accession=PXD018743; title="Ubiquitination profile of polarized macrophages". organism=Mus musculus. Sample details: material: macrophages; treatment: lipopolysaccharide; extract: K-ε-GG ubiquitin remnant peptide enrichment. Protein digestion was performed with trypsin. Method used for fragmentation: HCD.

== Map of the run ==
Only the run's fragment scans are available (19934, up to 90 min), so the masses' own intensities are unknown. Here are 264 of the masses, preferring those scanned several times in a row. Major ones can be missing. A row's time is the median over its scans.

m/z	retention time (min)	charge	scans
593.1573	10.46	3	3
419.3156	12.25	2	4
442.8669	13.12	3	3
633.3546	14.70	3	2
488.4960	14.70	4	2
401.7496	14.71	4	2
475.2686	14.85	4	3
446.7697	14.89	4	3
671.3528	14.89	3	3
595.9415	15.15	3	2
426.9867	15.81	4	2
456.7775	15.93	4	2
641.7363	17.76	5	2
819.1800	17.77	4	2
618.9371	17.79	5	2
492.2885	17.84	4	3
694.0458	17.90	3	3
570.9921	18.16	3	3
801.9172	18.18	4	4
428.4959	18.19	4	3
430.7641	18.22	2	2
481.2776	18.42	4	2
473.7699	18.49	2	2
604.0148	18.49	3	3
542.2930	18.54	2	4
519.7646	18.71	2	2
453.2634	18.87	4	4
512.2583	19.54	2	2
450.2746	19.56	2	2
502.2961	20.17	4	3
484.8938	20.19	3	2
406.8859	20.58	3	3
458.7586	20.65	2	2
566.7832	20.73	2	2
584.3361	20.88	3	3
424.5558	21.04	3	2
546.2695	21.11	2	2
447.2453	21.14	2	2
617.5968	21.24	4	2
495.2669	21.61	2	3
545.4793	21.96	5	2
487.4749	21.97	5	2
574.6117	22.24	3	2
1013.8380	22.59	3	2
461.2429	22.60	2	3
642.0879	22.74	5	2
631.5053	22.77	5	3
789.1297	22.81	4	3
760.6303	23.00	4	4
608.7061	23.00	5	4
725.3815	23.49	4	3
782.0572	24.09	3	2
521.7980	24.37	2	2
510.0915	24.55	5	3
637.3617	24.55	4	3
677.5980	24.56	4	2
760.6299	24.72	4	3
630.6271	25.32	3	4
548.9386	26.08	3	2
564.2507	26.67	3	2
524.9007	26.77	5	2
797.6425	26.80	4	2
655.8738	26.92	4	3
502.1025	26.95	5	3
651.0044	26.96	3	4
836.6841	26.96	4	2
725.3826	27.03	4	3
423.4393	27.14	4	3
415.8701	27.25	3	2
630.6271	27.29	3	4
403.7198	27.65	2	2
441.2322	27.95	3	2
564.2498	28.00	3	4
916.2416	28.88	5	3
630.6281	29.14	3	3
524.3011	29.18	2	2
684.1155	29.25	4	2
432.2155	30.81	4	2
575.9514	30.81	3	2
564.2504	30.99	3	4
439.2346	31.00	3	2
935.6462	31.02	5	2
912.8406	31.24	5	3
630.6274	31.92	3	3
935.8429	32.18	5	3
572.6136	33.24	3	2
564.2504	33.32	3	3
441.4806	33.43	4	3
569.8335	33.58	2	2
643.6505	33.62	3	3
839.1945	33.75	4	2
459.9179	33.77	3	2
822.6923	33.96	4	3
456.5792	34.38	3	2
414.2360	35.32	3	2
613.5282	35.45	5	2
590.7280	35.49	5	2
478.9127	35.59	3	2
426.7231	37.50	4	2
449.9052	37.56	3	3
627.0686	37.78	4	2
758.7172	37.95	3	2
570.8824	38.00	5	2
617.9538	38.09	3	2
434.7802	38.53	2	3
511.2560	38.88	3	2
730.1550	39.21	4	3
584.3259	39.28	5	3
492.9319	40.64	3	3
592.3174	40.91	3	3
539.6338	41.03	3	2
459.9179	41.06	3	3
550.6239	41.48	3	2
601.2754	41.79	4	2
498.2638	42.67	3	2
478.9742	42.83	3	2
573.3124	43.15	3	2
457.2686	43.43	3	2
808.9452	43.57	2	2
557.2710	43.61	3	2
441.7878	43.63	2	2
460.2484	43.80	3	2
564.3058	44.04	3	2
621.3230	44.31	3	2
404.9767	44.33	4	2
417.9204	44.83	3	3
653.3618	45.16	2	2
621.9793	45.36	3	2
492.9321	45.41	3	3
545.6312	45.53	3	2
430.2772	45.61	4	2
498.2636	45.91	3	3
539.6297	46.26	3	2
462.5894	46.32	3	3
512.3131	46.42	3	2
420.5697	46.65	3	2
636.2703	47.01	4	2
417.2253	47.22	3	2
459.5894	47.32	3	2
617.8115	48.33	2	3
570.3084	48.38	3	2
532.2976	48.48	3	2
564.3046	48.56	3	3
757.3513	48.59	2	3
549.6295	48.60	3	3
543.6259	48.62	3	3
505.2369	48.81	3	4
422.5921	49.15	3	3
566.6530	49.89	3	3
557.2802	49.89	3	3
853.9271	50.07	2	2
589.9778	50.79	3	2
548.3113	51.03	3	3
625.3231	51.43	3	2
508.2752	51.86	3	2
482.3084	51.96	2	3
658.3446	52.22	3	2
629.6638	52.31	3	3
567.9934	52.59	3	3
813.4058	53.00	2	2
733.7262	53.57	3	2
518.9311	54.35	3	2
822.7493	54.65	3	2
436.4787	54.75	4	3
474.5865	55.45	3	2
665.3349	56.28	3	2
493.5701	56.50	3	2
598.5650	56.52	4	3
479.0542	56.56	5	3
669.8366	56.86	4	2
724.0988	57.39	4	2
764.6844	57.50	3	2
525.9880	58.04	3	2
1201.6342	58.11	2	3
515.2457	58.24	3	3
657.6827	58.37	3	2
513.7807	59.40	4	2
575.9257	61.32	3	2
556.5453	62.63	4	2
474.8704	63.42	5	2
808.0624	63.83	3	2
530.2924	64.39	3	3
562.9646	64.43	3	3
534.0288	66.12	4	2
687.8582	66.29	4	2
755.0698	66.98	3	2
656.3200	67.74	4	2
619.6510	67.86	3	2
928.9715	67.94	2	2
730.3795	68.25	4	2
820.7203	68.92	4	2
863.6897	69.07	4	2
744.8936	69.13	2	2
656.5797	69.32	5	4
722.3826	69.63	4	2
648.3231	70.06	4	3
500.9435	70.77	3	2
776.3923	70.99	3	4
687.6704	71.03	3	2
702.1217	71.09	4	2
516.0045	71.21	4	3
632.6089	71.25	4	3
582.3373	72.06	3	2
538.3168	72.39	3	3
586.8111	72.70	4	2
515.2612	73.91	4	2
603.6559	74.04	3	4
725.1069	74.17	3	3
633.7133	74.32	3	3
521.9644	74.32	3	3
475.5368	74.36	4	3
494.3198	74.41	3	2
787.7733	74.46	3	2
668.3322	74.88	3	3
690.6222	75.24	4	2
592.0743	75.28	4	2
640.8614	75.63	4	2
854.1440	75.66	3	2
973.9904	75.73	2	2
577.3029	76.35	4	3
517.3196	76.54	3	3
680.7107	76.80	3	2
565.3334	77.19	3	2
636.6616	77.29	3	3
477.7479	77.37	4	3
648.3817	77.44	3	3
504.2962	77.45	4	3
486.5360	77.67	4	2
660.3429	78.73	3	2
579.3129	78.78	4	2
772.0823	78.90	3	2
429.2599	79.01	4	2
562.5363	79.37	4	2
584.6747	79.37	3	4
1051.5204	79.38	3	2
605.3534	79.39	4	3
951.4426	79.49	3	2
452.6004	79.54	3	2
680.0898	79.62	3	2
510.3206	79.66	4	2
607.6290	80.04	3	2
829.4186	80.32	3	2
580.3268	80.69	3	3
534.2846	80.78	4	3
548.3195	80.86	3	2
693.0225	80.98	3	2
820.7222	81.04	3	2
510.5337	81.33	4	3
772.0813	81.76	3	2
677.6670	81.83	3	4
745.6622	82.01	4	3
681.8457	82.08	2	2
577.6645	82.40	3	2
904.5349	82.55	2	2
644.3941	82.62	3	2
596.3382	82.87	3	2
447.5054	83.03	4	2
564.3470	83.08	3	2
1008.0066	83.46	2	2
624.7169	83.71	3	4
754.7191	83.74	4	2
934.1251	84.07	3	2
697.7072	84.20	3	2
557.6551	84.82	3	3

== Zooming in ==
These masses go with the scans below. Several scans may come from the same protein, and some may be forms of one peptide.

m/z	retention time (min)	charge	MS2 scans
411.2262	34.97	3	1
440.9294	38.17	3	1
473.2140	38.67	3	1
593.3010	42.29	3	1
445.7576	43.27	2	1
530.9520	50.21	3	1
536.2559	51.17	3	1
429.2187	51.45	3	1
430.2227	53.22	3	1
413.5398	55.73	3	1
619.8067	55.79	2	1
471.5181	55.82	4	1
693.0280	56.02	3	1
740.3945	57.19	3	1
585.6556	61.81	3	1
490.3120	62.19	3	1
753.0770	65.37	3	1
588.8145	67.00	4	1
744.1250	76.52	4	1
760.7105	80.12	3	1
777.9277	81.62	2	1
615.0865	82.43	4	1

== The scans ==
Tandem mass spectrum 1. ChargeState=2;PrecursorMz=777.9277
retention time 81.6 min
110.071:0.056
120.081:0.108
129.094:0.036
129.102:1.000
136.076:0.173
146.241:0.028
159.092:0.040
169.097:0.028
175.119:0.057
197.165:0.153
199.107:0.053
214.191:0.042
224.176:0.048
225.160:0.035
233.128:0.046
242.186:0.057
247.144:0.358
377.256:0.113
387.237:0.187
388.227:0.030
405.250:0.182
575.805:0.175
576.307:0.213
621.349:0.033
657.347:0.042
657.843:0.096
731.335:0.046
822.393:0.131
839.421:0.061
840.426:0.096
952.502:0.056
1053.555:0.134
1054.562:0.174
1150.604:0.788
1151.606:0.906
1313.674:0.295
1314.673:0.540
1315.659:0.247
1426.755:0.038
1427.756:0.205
Top candidate: KIYMTRK[GG]LMEK
Confidence in the match: less likely, 30%
Runners-up: KIYMTRKLMEK[GG] - less likely, 30%; other - about even, 40%
Assigned peaks, taking the likeliest candidate: 1150.604 is y8, 575.805 is y8²⁺, 1313.674 is y9, 657.347 is y9²⁺, 1426.755 is y10, 242.186 is b2, 405.250 is b3, 129.102 is y1-H2O, 224.176 is b2-H2O, 225.160 is b2-NH3, 387.237 is b3-H2O, 388.227 is b3-NH3, 214.191 is a2, 377.256 is a3, 136.076 is immonium Y, 576.307 is y8²⁺+i, 1151.606 is y8+i

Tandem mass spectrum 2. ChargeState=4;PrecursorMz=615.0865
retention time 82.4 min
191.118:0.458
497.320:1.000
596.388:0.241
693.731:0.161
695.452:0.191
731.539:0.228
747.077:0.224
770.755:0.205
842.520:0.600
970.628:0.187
Top candidate: FAC[Carbamidomethyl]FERTVEALYKFVVPKPR
Confidence in the match: highly likely, 90%
Assigned peaks: 497.320 is y4, 596.388 is y5, 695.452 is y6, 842.520 is y7, 970.628 is y8, 693.731 is y17³⁺, 747.077 is y18³⁺, 770.755 is y19³⁺, 191.118 is a2

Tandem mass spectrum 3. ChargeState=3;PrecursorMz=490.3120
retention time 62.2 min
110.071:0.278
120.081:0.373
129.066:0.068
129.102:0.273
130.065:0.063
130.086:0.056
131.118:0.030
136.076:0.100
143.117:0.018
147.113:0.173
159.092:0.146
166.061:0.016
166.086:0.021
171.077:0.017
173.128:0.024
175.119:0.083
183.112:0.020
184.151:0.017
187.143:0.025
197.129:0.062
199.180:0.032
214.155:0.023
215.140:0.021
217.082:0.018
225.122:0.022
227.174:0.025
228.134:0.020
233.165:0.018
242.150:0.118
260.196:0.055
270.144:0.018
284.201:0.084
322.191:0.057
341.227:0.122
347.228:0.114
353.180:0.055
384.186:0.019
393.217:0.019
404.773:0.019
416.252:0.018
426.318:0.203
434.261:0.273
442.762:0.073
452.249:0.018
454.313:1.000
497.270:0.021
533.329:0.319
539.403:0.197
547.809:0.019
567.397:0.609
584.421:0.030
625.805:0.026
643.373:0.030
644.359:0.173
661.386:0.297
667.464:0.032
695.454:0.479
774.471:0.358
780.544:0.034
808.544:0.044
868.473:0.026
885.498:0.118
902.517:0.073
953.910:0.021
Top candidate: RLALIQLQVSSIK
Confidence in the match: almost certain, 99%
Assigned peaks: 147.113 is y1, 260.196 is y2, 347.228 is y3, 434.261 is y4, 533.329 is y5, 661.386 is y6, 774.471 is y7, 341.227 is b3, 454.313 is b4, 567.397 is b5, 284.201 is b5²⁺, 695.454 is b6, 808.544 is b7, 404.773 is b7²⁺, 129.102 is y1-H2O, 130.086 is y1-NH3, 416.252 is y4-H2O, 643.373 is y6-H2O, 644.359 is y6-NH3, 322.191 is y6-H2O²⁺, 885.498 is y8-NH3, 442.762 is y8-H2O²⁺, 426.318 is a4, 539.403 is a5, 667.464 is a6, 780.544 is a7, 199.180 is internal LI-CO, 214.155 is internal IQ-CO, 227.174 is internal LI, 228.134 is internal QV, 242.150 is internal IQ

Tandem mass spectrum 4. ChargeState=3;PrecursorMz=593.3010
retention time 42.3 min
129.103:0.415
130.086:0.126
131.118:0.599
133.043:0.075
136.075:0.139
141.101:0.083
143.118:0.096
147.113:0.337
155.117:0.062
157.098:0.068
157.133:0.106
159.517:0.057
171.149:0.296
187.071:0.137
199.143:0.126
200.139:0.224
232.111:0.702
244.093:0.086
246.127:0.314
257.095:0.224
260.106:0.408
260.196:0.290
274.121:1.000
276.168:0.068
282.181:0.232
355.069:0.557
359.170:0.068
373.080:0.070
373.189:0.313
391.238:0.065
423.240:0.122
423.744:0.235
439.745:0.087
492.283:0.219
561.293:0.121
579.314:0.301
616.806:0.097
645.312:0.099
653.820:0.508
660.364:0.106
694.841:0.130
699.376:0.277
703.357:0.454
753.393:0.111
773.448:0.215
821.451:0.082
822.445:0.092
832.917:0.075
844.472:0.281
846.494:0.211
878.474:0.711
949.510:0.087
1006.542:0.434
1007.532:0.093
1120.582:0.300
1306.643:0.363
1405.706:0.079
Top candidate: IC[Carbamidomethyl]VVGENGAGK[GG]STMLK
Confidence in the match: almost certain, 99%
Assigned peaks: 147.113 is y1, 260.196 is y2, 391.238 is y3, 492.283 is y4, 579.314 is y5, 821.451 is y6, 878.474 is y7, 439.745 is y7²⁺, 949.510 is y8, 1006.542 is y9, 1120.582 is y10, 1306.643 is y12, 653.820 is y12²⁺, 1405.706 is y13, 703.357 is y13²⁺, 274.121 is b2, 373.189 is b3, 129.103 is y1-H2O, 130.086 is y1-NH3, 616.806 is y11-NH3²⁺, 645.312 is y12-NH3²⁺, 694.841 is y13-NH3²⁺, 246.127 is a2, 157.098 is internal VG, 171.149 is internal VV-CO, 187.071 is internal GE, 199.143 is internal VV, 232.111 is internal C[Carbamidomethyl]V-CO, 244.093 is internal EN, 260.106 is internal C[Carbamidomethyl]V, 133.043 is immonium C(cam)

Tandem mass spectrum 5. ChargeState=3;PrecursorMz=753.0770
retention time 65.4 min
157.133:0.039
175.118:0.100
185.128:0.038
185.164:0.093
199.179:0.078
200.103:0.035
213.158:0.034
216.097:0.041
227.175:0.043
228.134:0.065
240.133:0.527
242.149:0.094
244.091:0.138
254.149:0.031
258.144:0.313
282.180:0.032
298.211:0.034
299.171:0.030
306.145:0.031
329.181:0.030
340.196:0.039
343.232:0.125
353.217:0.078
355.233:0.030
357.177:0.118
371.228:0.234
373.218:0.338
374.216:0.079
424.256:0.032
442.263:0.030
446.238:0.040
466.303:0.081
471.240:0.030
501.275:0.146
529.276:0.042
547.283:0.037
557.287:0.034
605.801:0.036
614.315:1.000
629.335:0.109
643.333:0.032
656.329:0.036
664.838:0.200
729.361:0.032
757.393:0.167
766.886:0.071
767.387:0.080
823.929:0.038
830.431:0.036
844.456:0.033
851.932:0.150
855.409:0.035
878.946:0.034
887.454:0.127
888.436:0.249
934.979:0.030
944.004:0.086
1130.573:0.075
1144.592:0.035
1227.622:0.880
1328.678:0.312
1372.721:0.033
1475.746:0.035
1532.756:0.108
Top candidate: ASVILAGLGFTPK[GG]MQQQPTR
Confidence in the match: almost certain, 99%
Assigned peaks: 175.118 is y1, 373.218 is y3, 501.275 is y4, 629.335 is y5, 757.393 is y6, 888.436 is y7, 1130.573 is y8, 1227.622 is y9, 614.315 is y9²⁺, 1328.678 is y10, 664.838 is y10²⁺, 1475.746 is y11, 1532.756 is y12, 766.886 is y12²⁺, 851.932 is y14²⁺, 887.454 is y15²⁺, 944.004 is y16²⁺, 258.144 is b3, 371.228 is b4, 605.801 is y9-NH3²⁺, 656.329 is y10-NH3²⁺, 729.361 is y11-H2O²⁺, 878.946 is y15-NH3²⁺, 934.979 is y16-H2O²⁺, 240.133 is b3-H2O, 353.217 is b4-H2O, 466.303 is b5-H2O, 343.232 is a4, 157.133 is internal LA-CO, 185.128 is internal LA, 185.164 is internal VI-CO, 199.179 is internal IL-CO, 213.158 is internal VI, 227.175 is internal IL, 228.134 is internal GLG, 242.149 is internal LAG, 298.211 is internal ILA, 299.171 is internal AGLG, 306.145 is internal GFT, 340.196 is internal PK[GG], 355.233 is internal ILAG, 471.240 is internal PK[GG]M, 855.409 is internal PK[GG]MQQQ, 767.387 is y12²⁺+i

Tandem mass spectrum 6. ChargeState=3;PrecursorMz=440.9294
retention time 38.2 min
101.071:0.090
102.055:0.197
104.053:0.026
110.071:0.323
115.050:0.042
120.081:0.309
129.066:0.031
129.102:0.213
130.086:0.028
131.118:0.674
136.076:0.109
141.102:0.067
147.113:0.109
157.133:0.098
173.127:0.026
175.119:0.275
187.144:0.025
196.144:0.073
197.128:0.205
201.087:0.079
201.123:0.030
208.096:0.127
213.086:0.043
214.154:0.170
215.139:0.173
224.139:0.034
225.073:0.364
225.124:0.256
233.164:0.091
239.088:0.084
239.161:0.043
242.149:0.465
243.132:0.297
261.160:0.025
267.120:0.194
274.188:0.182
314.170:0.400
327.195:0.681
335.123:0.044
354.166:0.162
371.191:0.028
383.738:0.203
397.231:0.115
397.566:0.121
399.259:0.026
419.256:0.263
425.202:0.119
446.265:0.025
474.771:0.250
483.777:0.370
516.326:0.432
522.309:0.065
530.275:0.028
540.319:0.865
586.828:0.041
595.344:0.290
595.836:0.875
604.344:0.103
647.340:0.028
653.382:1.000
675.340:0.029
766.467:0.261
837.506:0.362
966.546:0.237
Top candidate: LQLEAIHK[GG]VR
Confidence in the match: almost certain, 99%
Assigned peaks: 175.119 is y1, 274.188 is y2, 516.326 is y3, 653.382 is y4, 327.195 is y4²⁺, 766.467 is y5, 383.738 is y5²⁺, 837.506 is y6, 419.256 is y6²⁺, 966.546 is y7, 483.777 is y7²⁺, 540.319 is y8²⁺, 604.344 is y9²⁺, 242.149 is b2, 474.771 is y7-H2O²⁺, 595.344 is y9-H2O²⁺, 595.836 is y9-NH3²⁺, 224.139 is b2-H2O, 225.124 is b2-NH3, 214.154 is a2, 201.087 is internal EA, 215.139 is internal LE-CO, 243.132 is internal LE, 314.170 is internal LEA, 371.191 is internal QLE, 101.071 is immonium Q, 102.055 is immonium E, 110.071 is immonium H

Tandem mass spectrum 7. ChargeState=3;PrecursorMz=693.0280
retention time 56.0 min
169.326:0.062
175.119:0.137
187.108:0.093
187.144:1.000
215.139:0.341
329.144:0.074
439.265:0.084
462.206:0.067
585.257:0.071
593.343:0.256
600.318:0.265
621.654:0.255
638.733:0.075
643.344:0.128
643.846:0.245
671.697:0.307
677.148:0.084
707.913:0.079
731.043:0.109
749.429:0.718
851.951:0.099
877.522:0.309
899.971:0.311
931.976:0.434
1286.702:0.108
Top candidate: TIC[Carbamidomethyl]SHVQNM[Oxidation]IKGVTLGFR
Confidence in the match: highly likely, 90%
Assigned peaks: 175.119 is y1, 593.343 is y5, 749.429 is y7, 877.522 is y8, 439.265 is y8²⁺, 851.951 is y15²⁺, 931.976 is y16²⁺, 621.654 is y16³⁺, 215.139 is b2, 462.206 is b4, 899.971 is y16-CH4SO²⁺, 187.144 is a2, 671.697 is precursor-CH4SO³⁺

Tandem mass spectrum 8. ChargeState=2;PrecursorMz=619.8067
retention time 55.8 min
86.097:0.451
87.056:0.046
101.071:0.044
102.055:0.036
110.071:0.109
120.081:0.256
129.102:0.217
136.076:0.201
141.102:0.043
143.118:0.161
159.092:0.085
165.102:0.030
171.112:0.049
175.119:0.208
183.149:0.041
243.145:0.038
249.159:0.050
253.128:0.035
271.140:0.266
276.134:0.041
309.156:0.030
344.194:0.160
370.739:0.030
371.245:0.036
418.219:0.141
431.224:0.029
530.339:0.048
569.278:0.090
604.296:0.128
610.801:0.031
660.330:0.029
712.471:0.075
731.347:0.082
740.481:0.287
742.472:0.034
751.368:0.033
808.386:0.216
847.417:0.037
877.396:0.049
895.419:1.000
Top candidate: TK[GG]SGFWGWR
Confidence in the match: almost certain, 99%
Assigned peaks: 175.119 is y1, 418.219 is y3, 604.296 is y4, 751.368 is y5, 808.386 is y6, 895.419 is y7, 569.278 is y8²⁺, 344.194 is b2, 431.224 is b3, 877.396 is y7-H2O, 309.156 is b5-H2O²⁺, 610.801 is precursor-H2O²⁺, 120.081 is immonium F, 159.092 is immonium W

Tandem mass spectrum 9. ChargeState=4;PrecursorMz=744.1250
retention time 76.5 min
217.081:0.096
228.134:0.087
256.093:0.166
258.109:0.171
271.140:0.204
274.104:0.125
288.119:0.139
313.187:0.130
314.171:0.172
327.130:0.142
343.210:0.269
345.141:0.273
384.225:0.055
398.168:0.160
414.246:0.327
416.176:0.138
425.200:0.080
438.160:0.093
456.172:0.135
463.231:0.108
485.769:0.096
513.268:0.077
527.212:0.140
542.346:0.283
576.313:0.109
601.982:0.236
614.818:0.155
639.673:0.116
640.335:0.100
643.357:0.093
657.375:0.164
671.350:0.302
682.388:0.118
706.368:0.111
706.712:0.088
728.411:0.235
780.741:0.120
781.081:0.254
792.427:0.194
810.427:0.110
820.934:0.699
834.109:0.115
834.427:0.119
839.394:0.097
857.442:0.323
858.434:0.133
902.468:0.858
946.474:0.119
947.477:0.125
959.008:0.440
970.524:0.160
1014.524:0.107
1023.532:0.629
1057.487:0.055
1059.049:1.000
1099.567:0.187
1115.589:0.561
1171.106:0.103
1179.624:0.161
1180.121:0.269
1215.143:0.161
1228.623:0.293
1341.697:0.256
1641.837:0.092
Top candidate: AEGSEAAQLAEIYGK[GG]LEEIEADKAPAR
Confidence in the match: almost certain, 99%
Assigned peaks: 343.210 is y3, 414.246 is y4, 542.346 is y5, 657.375 is y6, 728.411 is y7, 857.442 is y8, 970.524 is y9, 485.769 is y9²⁺, 1099.567 is y10, 1228.623 is y11, 614.818 is y11²⁺, 1341.697 is y12, 671.350 is y12²⁺, 792.427 is y13²⁺, 820.934 is y14²⁺, 902.468 is y15²⁺, 601.982 is y15³⁺, 959.008 is y16²⁺, 639.673 is y16³⁺, 1023.532 is y17²⁺, 1059.049 is y18²⁺, 706.368 is y18³⁺, 1115.589 is y19²⁺, 1179.624 is y20²⁺, 1215.143 is y21²⁺, 810.427 is y21³⁺, 834.109 is y22³⁺, 258.109 is b3, 345.141 is b4, 1057.487 is b11, 640.335 is y6-NH3, 1014.524 is y17-H2O²⁺, 1171.106 is y20-NH3²⁺, 327.130 is b4-H2O, 456.172 is b5-H2O, 527.212 is b6-H2O, 839.394 is b9-H2O, 217.081 is internal SE, 256.093 is internal EGS-H2O, 271.140 is internal AAQ, 274.104 is internal EGS, 288.119 is internal SEA, 313.187 is internal AQL, 314.171 is internal LAE, 384.225 is internal AAQL, 463.231 is internal YGK[GG], 576.313 is internal IYGK[GG], 1180.121 is y20²⁺+i

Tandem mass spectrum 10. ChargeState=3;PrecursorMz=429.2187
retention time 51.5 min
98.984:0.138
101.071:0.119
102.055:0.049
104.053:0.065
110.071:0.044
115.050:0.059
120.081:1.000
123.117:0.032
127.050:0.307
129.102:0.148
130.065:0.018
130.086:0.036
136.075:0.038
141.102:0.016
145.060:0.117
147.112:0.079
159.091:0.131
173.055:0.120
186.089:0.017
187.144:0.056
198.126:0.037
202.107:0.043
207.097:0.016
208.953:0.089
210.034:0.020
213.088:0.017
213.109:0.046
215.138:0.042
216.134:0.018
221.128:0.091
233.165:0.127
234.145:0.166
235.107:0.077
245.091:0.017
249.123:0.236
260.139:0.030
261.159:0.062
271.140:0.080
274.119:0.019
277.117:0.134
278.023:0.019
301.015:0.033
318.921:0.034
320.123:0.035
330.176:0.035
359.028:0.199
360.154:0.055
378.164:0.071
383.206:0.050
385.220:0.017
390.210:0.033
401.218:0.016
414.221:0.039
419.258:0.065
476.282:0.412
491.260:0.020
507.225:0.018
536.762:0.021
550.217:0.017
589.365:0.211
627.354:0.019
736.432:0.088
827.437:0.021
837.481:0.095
Top candidate: GDFETFIK[GG]SK
Confidence in the match: almost certain, 99%
Assigned peaks: 147.112 is y1, 234.145 is y2, 476.282 is y3, 589.365 is y4, 736.432 is y5, 837.481 is y6, 173.055 is b2, 320.123 is b3, 550.217 is b5, 129.102 is y1-H2O, 130.086 is y1-NH3, 216.134 is y2-H2O, 145.060 is a2, 221.128 is internal TF-CO, 233.165 is internal FI-CO, 249.123 is internal TF, 261.159 is internal FI, 277.117 is internal FE, 330.176 is internal K[GG]S, 360.154 is internal FET-H2O, 378.164 is internal FET, 102.055 is immonium E, 120.081 is immonium F

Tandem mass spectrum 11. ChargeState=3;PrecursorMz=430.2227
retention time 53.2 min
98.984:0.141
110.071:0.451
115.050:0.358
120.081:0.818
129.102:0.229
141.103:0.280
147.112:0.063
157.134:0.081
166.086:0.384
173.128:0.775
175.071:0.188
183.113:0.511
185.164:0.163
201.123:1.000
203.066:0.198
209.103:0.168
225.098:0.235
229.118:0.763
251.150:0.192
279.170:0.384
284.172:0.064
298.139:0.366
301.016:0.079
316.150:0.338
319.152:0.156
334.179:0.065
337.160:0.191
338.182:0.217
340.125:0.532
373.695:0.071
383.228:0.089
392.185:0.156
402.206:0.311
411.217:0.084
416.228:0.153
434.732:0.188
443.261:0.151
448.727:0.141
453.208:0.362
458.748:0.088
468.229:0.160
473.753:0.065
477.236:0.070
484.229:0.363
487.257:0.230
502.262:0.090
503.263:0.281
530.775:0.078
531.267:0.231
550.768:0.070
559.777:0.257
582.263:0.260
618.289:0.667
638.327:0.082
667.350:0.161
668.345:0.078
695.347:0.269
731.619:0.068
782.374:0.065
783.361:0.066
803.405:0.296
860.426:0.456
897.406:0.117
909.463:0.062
Top candidate: not identified

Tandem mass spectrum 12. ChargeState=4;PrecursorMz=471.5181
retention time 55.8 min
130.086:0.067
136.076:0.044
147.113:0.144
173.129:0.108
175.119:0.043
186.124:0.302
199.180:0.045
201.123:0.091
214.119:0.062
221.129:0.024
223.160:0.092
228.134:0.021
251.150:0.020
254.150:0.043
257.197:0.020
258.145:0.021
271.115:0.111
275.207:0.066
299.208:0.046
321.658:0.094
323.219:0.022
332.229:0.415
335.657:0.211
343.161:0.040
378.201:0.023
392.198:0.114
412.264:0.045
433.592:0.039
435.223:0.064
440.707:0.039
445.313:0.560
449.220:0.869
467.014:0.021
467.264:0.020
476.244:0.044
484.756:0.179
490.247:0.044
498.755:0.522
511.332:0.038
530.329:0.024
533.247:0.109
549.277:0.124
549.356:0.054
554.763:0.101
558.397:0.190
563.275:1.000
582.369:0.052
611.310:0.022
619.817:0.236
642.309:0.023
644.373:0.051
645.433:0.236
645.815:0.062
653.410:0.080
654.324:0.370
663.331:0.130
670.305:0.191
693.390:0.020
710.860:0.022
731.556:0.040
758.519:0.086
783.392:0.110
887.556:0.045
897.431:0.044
Top candidate: RDFNHINVELSLLGKK
Confidence in the match: almost certain, 99%
Assigned peaks: 147.113 is y1, 275.207 is y2, 332.229 is y3, 445.313 is y4, 223.160 is y4²⁺, 558.397 is y5, 645.433 is y6, 323.219 is y6²⁺, 758.519 is y7, 887.556 is y8, 533.247 is b4, 670.305 is b5, 335.657 is b5²⁺, 783.392 is b6, 392.198 is b6²⁺, 897.431 is b7, 449.220 is b7²⁺, 498.755 is b8²⁺, 563.275 is b9²⁺, 619.817 is b10²⁺, 663.331 is b11²⁺, 130.086 is y1-NH3, 257.197 is y2-H2O, 440.707 is b7-NH3²⁺, 554.763 is b9-NH3²⁺, 611.310 is b10-NH3²⁺, 654.324 is b11-H2O²⁺, 642.309 is a5, 467.014 is precursor-H2O⁴⁺, 467.264 is precursor-NH3⁴⁺, 173.129 is internal LS-CO, 186.124 is internal GK, 201.123 is internal LS, 214.119 is internal NV, 228.134 is internal IN, 251.150 is internal HI, 299.208 is internal LGK, 343.161 is internal NVE

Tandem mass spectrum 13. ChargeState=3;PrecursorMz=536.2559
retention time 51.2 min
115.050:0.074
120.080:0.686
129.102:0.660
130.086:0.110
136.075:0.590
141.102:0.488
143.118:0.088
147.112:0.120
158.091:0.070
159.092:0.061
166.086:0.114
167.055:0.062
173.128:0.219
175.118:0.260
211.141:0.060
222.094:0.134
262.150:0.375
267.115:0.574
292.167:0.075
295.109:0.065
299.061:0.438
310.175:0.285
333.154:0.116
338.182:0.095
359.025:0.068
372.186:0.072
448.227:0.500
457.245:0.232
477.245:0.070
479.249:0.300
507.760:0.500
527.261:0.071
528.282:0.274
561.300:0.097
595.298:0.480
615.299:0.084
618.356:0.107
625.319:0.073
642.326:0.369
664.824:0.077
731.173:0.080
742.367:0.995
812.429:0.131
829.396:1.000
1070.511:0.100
Top candidate: MYK[GG]EEGLNAFYK
Confidence in the match: almost certain, 99%
Assigned peaks: 147.112 is y1, 310.175 is y2, 457.245 is y3, 528.282 is y4, 642.326 is y5, 812.429 is y7, 1070.511 is y9, 295.109 is b2, 129.102 is y1-H2O, 130.086 is y1-NH3, 292.167 is y2-H2O, 267.115 is a2, 333.154 is internal NAF, 120.080 is immonium F, 136.075 is immonium Y

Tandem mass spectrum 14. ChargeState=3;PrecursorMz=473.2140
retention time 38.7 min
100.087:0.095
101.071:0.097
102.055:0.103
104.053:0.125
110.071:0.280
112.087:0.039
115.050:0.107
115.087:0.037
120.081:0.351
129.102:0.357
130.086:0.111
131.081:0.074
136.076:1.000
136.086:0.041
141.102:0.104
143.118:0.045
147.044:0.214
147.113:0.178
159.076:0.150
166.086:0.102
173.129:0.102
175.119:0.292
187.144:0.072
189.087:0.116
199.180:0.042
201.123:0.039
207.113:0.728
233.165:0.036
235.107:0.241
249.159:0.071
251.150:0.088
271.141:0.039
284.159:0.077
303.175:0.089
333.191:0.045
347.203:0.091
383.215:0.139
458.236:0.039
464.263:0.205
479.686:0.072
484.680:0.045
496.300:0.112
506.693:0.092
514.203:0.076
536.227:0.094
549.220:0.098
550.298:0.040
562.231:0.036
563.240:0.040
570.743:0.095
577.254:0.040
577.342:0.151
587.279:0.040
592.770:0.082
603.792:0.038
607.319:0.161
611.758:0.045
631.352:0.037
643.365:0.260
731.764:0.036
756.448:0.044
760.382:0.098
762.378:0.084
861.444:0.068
Top candidate: no peptide assigned

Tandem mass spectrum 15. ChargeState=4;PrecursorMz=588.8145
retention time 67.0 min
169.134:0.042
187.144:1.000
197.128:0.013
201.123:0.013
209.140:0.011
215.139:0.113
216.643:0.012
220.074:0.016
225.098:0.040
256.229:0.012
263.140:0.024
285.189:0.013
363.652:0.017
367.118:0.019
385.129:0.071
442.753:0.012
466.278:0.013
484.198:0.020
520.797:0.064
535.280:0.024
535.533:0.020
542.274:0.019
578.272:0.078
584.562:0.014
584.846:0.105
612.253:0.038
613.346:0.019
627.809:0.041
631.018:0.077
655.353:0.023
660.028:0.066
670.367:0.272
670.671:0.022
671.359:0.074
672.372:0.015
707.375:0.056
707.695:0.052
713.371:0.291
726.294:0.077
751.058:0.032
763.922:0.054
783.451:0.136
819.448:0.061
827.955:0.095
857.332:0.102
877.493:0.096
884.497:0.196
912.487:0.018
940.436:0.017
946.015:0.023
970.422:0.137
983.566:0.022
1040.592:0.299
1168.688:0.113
Top candidate: TIC[Carbamidomethyl]SHVQNMIKGVTLGFRYK
Confidence in the match: almost certain, 99%
Assigned peaks: 466.278 is y3, 613.346 is y4, 670.367 is y5, 783.451 is y6, 884.497 is y7, 442.753 is y7²⁺, 983.566 is y8, 1040.592 is y9, 520.797 is y9²⁺, 1168.688 is y10, 584.846 is y10²⁺, 763.922 is y13²⁺, 827.955 is y14²⁺, 877.493 is y15²⁺, 946.015 is y16²⁺, 631.018 is y16³⁺, 660.028 is y17³⁺, 713.371 is y18³⁺, 535.280 is y18⁴⁺, 751.058 is y19³⁺, 215.139 is b2, 940.436 is b8, 819.448 is y14-NH3²⁺, 197.128 is b2-H2O, 187.144 is a2, 584.562 is precursor-NH3⁴⁺, 201.123 is internal VT, 225.098 is internal SH, 285.189 is internal KGV, 367.118 is internal C[Carbamidomethyl]SH-H2O, 385.129 is internal C[Carbamidomethyl]SH, 484.198 is internal C[Carbamidomethyl]SHV, 535.533 is y18⁴⁺+i

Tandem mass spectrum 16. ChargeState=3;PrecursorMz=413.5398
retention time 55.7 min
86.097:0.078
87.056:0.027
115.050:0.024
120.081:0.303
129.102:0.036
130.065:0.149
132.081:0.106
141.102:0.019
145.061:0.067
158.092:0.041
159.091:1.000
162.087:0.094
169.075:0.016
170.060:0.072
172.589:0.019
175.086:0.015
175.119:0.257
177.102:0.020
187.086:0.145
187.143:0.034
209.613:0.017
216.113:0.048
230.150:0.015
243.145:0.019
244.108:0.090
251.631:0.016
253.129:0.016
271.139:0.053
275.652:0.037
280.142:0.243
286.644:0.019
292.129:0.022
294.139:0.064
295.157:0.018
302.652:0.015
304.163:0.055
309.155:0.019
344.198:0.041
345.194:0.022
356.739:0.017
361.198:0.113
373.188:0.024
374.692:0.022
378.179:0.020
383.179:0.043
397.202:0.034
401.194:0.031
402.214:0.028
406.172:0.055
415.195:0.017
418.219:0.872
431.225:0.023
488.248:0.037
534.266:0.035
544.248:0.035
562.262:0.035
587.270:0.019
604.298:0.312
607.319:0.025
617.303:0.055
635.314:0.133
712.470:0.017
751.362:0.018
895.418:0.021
The same neutral mass as scan 8, in a different charge state and at about the same time. The peaks in common include scan 8's b3, y1, y3, y4, y5 and y7.
Top candidate: TK[GG]SGFWGWR
Confidence in the match: almost certain, 99%
Assigned peaks: 175.119 is y1, 361.198 is y2, 418.219 is y3, 209.613 is y3²⁺, 604.298 is y4, 302.652 is y4²⁺, 751.362 is y5, 895.418 is y7, 431.225 is b3, 216.113 is b3²⁺, 488.248 is b4, 635.314 is b5, 158.092 is y1-NH3, 172.589 is y2-NH3²⁺, 401.194 is y3-NH3, 587.270 is y4-NH3, 294.139 is y4-NH3²⁺, 617.303 is b5-H2O, 309.155 is b5-H2O²⁺, 607.319 is a5, 145.061 is internal SG, 244.108 is internal WG, 292.129 is internal SGF, 534.266 is internal K[GG]SGF, 120.081 is immonium F, 159.091 is immonium W

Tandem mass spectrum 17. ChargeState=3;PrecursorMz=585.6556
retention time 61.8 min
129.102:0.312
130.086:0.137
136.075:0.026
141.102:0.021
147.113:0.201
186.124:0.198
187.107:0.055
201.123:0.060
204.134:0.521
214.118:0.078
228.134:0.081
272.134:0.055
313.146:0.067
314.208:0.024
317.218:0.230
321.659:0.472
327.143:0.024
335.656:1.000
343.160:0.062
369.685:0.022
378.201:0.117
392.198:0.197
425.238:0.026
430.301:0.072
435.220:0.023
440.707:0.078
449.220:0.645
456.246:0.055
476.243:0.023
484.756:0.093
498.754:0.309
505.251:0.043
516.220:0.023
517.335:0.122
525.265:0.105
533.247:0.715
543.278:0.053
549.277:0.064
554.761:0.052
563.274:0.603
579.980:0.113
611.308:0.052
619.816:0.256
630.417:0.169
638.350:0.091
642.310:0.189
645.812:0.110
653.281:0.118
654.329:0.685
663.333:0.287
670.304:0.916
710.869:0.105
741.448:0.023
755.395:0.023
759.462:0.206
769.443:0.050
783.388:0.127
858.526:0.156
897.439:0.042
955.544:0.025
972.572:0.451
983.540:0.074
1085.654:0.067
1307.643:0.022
Against scan 12, the neutral mass is about 128.10 Da lighter. Recurring here: scan 12's b6²⁺, b7, b7²⁺, b8²⁺, b9²⁺, b10²⁺, b11²⁺ and y1. Moved by the same mass: scan 12's y3 to 204.134 (y2 here), y4 to 317.218 (y3 here), y5 to 430.301 (y4 here), y6 to 517.335 (y5 here), y7 to 630.417 (y6 here).
Top candidate: RDFNHINVELSLLGK
Confidence in the match: almost certain, 99%
Assigned peaks: 147.113 is y1, 204.134 is y2, 317.218 is y3, 430.301 is y4, 517.335 is y5, 630.417 is y6, 759.462 is y7, 858.526 is y8, 972.572 is y9, 1085.654 is y10, 272.134 is b2, 533.247 is b4, 670.304 is b5, 335.656 is b5²⁺, 783.388 is b6, 392.198 is b6²⁺, 897.439 is b7, 449.220 is b7²⁺, 498.754 is b8²⁺, 563.274 is b9²⁺, 619.816 is b10²⁺, 663.333 is b11²⁺, 129.102 is y1-H2O, 130.086 is y1-NH3, 186.124 is y2-H2O, 187.107 is y2-NH3, 741.448 is y7-H2O, 955.544 is y9-NH3, 516.220 is b4-NH3, 653.281 is b5-NH3, 327.143 is b5-NH3²⁺, 440.707 is b7-NH3²⁺, 554.761 is b9-NH3²⁺, 611.308 is b10-NH3²⁺, 1307.643 is b11-H2O, 654.329 is b11-H2O²⁺, 710.869 is b12-H2O²⁺, 505.251 is a4, 642.310 is a5, 755.395 is a6, 579.980 is precursor-NH3³⁺, 201.123 is internal LS, 214.118 is internal NV, 228.134 is internal IN, 314.208 is internal LSL, 343.160 is internal NVE, 456.246 is internal INVE

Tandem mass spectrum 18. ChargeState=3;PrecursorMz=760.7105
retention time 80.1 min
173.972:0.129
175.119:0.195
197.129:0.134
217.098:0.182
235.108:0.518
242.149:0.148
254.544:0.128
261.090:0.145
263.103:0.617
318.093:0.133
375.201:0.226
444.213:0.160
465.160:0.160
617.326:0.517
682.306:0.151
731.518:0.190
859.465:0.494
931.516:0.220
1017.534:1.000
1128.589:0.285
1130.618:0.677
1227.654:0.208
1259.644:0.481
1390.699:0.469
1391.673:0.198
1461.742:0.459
Top candidate: FDSDLQLAMELSAK[GG]ELAER
Confidence in the match: almost certain, 99%
Assigned peaks: 175.119 is y1, 375.201 is y3, 617.326 is y5, 859.465 is y6, 1017.534 is y8, 1130.618 is y9, 1390.699 is y11, 1461.742 is y12, 263.103 is b2, 465.160 is b4, 235.108 is a2, 242.149 is internal LQ, 261.090 is internal ME, 318.093 is internal DSD, 444.213 is internal SDLQ

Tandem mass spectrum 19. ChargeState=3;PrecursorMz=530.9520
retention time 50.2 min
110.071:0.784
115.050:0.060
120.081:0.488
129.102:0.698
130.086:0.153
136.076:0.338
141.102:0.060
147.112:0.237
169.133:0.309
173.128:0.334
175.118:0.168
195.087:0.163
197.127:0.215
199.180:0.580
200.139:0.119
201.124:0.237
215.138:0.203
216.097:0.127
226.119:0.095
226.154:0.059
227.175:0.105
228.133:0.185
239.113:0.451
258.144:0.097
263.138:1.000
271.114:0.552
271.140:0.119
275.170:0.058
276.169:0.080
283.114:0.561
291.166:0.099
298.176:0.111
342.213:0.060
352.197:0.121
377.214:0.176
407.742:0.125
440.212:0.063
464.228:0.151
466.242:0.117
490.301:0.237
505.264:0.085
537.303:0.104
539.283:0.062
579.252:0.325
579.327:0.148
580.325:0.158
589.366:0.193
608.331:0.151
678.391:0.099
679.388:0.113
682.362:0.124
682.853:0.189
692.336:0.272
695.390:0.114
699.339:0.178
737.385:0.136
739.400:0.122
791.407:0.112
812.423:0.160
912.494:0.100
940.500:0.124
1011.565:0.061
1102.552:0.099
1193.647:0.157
Top candidate: AK[GG]QMFGPQVLTTR
Confidence in the match: highly likely, 90%
Assigned peaks: 175.118 is y1, 276.169 is y2, 377.214 is y3, 490.301 is y4, 589.366 is y5, 407.742 is y7²⁺, 120.081 is immonium F

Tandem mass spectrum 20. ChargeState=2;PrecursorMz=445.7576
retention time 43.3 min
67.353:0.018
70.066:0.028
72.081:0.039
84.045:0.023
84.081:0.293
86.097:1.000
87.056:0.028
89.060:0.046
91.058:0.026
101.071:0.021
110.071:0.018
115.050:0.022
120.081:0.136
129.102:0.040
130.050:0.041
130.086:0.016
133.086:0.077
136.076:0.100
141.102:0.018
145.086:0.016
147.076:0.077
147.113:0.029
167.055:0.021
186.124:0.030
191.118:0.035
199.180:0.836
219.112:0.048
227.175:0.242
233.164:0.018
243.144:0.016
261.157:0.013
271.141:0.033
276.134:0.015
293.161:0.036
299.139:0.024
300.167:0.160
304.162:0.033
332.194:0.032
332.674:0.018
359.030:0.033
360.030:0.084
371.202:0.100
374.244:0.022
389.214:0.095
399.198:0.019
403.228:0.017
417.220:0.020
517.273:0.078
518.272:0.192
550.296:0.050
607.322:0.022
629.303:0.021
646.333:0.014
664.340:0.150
Top candidate: ILFQNQK
Confidence in the match: highly likely, 90%
Assigned peaks: 147.113 is y1, 389.214 is y3, 517.273 is y4, 664.340 is y5, 332.674 is y5²⁺, 227.175 is b2, 374.244 is b3, 129.102 is y1-H2O, 130.086 is y1-NH3, 371.202 is y3-H2O, 199.180 is a2, 233.164 is internal LF-CO, 261.157 is internal LF, 276.134 is internal FQ, 84.045 is immonium Q-NH3, 84.081 is immonium K-NH3, 86.097 is immonium L/I, 87.056 is immonium N, 101.071 is immonium Q, 120.081 is immonium F

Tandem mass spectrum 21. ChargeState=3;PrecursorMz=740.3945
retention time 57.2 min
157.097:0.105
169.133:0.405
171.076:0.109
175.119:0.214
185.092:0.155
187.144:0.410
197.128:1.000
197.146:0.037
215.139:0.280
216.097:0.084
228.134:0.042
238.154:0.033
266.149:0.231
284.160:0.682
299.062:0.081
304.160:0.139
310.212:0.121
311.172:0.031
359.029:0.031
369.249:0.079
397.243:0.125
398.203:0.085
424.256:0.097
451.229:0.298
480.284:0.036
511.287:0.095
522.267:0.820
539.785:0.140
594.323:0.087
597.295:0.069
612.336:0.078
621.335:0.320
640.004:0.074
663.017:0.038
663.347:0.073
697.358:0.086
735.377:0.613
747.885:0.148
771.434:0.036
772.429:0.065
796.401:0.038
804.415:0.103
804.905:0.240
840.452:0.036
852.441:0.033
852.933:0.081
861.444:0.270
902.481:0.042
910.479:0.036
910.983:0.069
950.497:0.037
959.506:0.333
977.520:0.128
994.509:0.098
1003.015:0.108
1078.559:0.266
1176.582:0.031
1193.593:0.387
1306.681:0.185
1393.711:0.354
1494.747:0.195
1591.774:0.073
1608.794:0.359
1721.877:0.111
Top candidate: LTSPVINTSLDTK[GG]NVAFER
Confidence in the match: almost certain, 99%
Assigned peaks: 175.119 is y1, 304.160 is y2, 451.229 is y3, 522.267 is y4, 621.335 is y5, 311.172 is y5²⁺, 735.377 is y6, 977.520 is y7, 1078.559 is y8, 539.785 is y8²⁺, 1193.593 is y9, 597.295 is y9²⁺, 1306.681 is y10, 1393.711 is y11, 697.358 is y11²⁺, 1494.747 is y12, 747.885 is y12²⁺, 1608.794 is y13, 804.905 is y13²⁺, 1721.877 is y14, 861.444 is y14²⁺, 910.983 is y15²⁺, 959.506 is y16²⁺, 640.004 is y16³⁺, 1003.015 is y17²⁺, 215.139 is b2, 1591.774 is y13-NH3, 852.441 is y14-H2O²⁺, 852.933 is y14-NH3²⁺, 950.497 is y16-H2O²⁺, 994.509 is y17-NH3²⁺, 197.128 is b2-H2O, 284.160 is b3-H2O, 480.284 is b5-H2O, 840.452 is b15-H2O²⁺, 187.144 is a2, 157.097 is internal SP-CO, 185.092 is internal SP, 216.097 is internal NT, 228.134 is internal IN, 310.212 is internal PVI, 397.243 is internal SPVI, 424.256 is internal PVIN, 612.336 is internal PVINTS

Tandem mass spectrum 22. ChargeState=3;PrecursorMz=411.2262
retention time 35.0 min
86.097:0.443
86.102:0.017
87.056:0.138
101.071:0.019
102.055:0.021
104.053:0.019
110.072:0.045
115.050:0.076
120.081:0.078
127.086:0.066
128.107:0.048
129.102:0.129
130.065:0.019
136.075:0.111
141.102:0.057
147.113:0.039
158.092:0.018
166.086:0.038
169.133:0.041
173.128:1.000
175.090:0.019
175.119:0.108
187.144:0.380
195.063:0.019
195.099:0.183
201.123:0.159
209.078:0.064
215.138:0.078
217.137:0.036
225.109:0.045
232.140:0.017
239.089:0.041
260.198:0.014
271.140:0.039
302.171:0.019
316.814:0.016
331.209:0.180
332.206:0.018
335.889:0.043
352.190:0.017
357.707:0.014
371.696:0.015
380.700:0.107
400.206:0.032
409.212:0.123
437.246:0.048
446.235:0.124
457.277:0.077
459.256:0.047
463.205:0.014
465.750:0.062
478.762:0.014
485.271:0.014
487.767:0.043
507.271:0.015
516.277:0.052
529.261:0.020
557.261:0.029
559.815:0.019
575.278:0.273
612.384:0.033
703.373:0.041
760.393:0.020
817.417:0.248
Top candidate: SITLK[GG]EDGVR
Confidence in the match: almost certain, 99%
Assigned peaks: 175.119 is y1, 331.209 is y3, 446.235 is y4, 575.278 is y5, 817.417 is y6, 409.212 is y6²⁺, 465.750 is y7²⁺, 516.277 is y8²⁺, 201.123 is b2, 302.171 is b3, 158.092 is y1-NH3, 400.206 is y6-H2O²⁺, 507.271 is y8-H2O²⁺, 173.128 is a2, 187.144 is internal IT-CO, 215.138 is internal IT, 457.277 is internal TLK[GG], 485.271 is internal LK[GG]E, 86.097 is immonium L/I, 102.055 is immonium E

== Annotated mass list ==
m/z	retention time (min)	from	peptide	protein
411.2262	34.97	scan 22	SITLK[GG]EDGVR	Slc25a3
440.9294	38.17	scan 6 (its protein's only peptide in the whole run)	LQLEAIHK[GG]VR	Gtf3c2 (rests on one peptide)
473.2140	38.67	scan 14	no label	-
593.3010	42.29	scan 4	IC[Carbamidomethyl]VVGENGAGK[GG]STMLK	Abcf3
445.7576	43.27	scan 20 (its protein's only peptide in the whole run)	ILFQNQK	Lrp1b (rests on one peptide)
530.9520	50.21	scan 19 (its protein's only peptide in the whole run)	AK[GG]QMFGPQVLTTR	Gps2 (rests on one peptide)
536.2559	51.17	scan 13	MYK[GG]EEGLNAFYK	Slc25a3
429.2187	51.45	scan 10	GDFETFIK[GG]SK	Abcf3
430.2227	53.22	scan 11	no label	-
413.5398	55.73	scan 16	TK[GG]SGFWGWR	Ankrd13a
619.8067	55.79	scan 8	TK[GG]SGFWGWR	Ankrd13a
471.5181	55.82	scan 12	RDFNHINVELSLLGKK	Rpl9
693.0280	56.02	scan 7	TIC[Carbamidomethyl]SHVQNM[Oxidation]IKGVTLGFR	Rpl9
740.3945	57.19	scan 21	LTSPVINTSLDTK[GG]NVAFER	Ankrd13a
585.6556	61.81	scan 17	RDFNHINVELSLLGK	Rpl9
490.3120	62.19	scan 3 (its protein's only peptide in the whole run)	RLALIQLQVSSIK	Nit2 (rests on one peptide)
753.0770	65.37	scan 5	ASVILAGLGFTPK[GG]MQQQPTR	Abcf3
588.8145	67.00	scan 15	TIC[Carbamidomethyl]SHVQNMIKGVTLGFRYK	Rpl9
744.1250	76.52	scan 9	AEGSEAAQLAEIYGK[GG]LEEIEADKAPAR	Abcf3
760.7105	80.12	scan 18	FDSDLQLAMELSAK[GG]ELAER	Ankrd13a
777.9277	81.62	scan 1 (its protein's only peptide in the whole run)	KIYMTRK[GG]LMEK (only a guess)	Lrriq3, if the peptide is right (rests on one peptide)
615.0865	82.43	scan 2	FAC[Carbamidomethyl]FERTVEALYKFVVPKPR	Slc25a3

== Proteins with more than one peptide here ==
- Scans 2, 13 and 22: 3 peptides of Solute carrier family 25 member 3 (Slc25a3, Q8VEM8). These scans cover residues 103-112, 202-213 and 230-249 of its 357 residues.
- Scans 4, 5, 9 and 10: 4 peptides of ATP-binding cassette sub-family F member 3 (Abcf3, Q8K268). These scans cover residues 280-326, 407-416 and 521-536 of its 709 residues.
- Scans 7, 12, 15 and 17: 4 peptides of Large ribosomal subunit protein uL6 (Rpl9, P51410). These scans cover residues 36-51 and 72-91 of its 192 residues.
- Scans 8, 16, 18 and 21: 3 peptides of Ankyrin repeat domain-containing protein 13A (Ankrd13a, Q80UP5). These scans cover residues 227-254 and 548-566 of its 588 residues.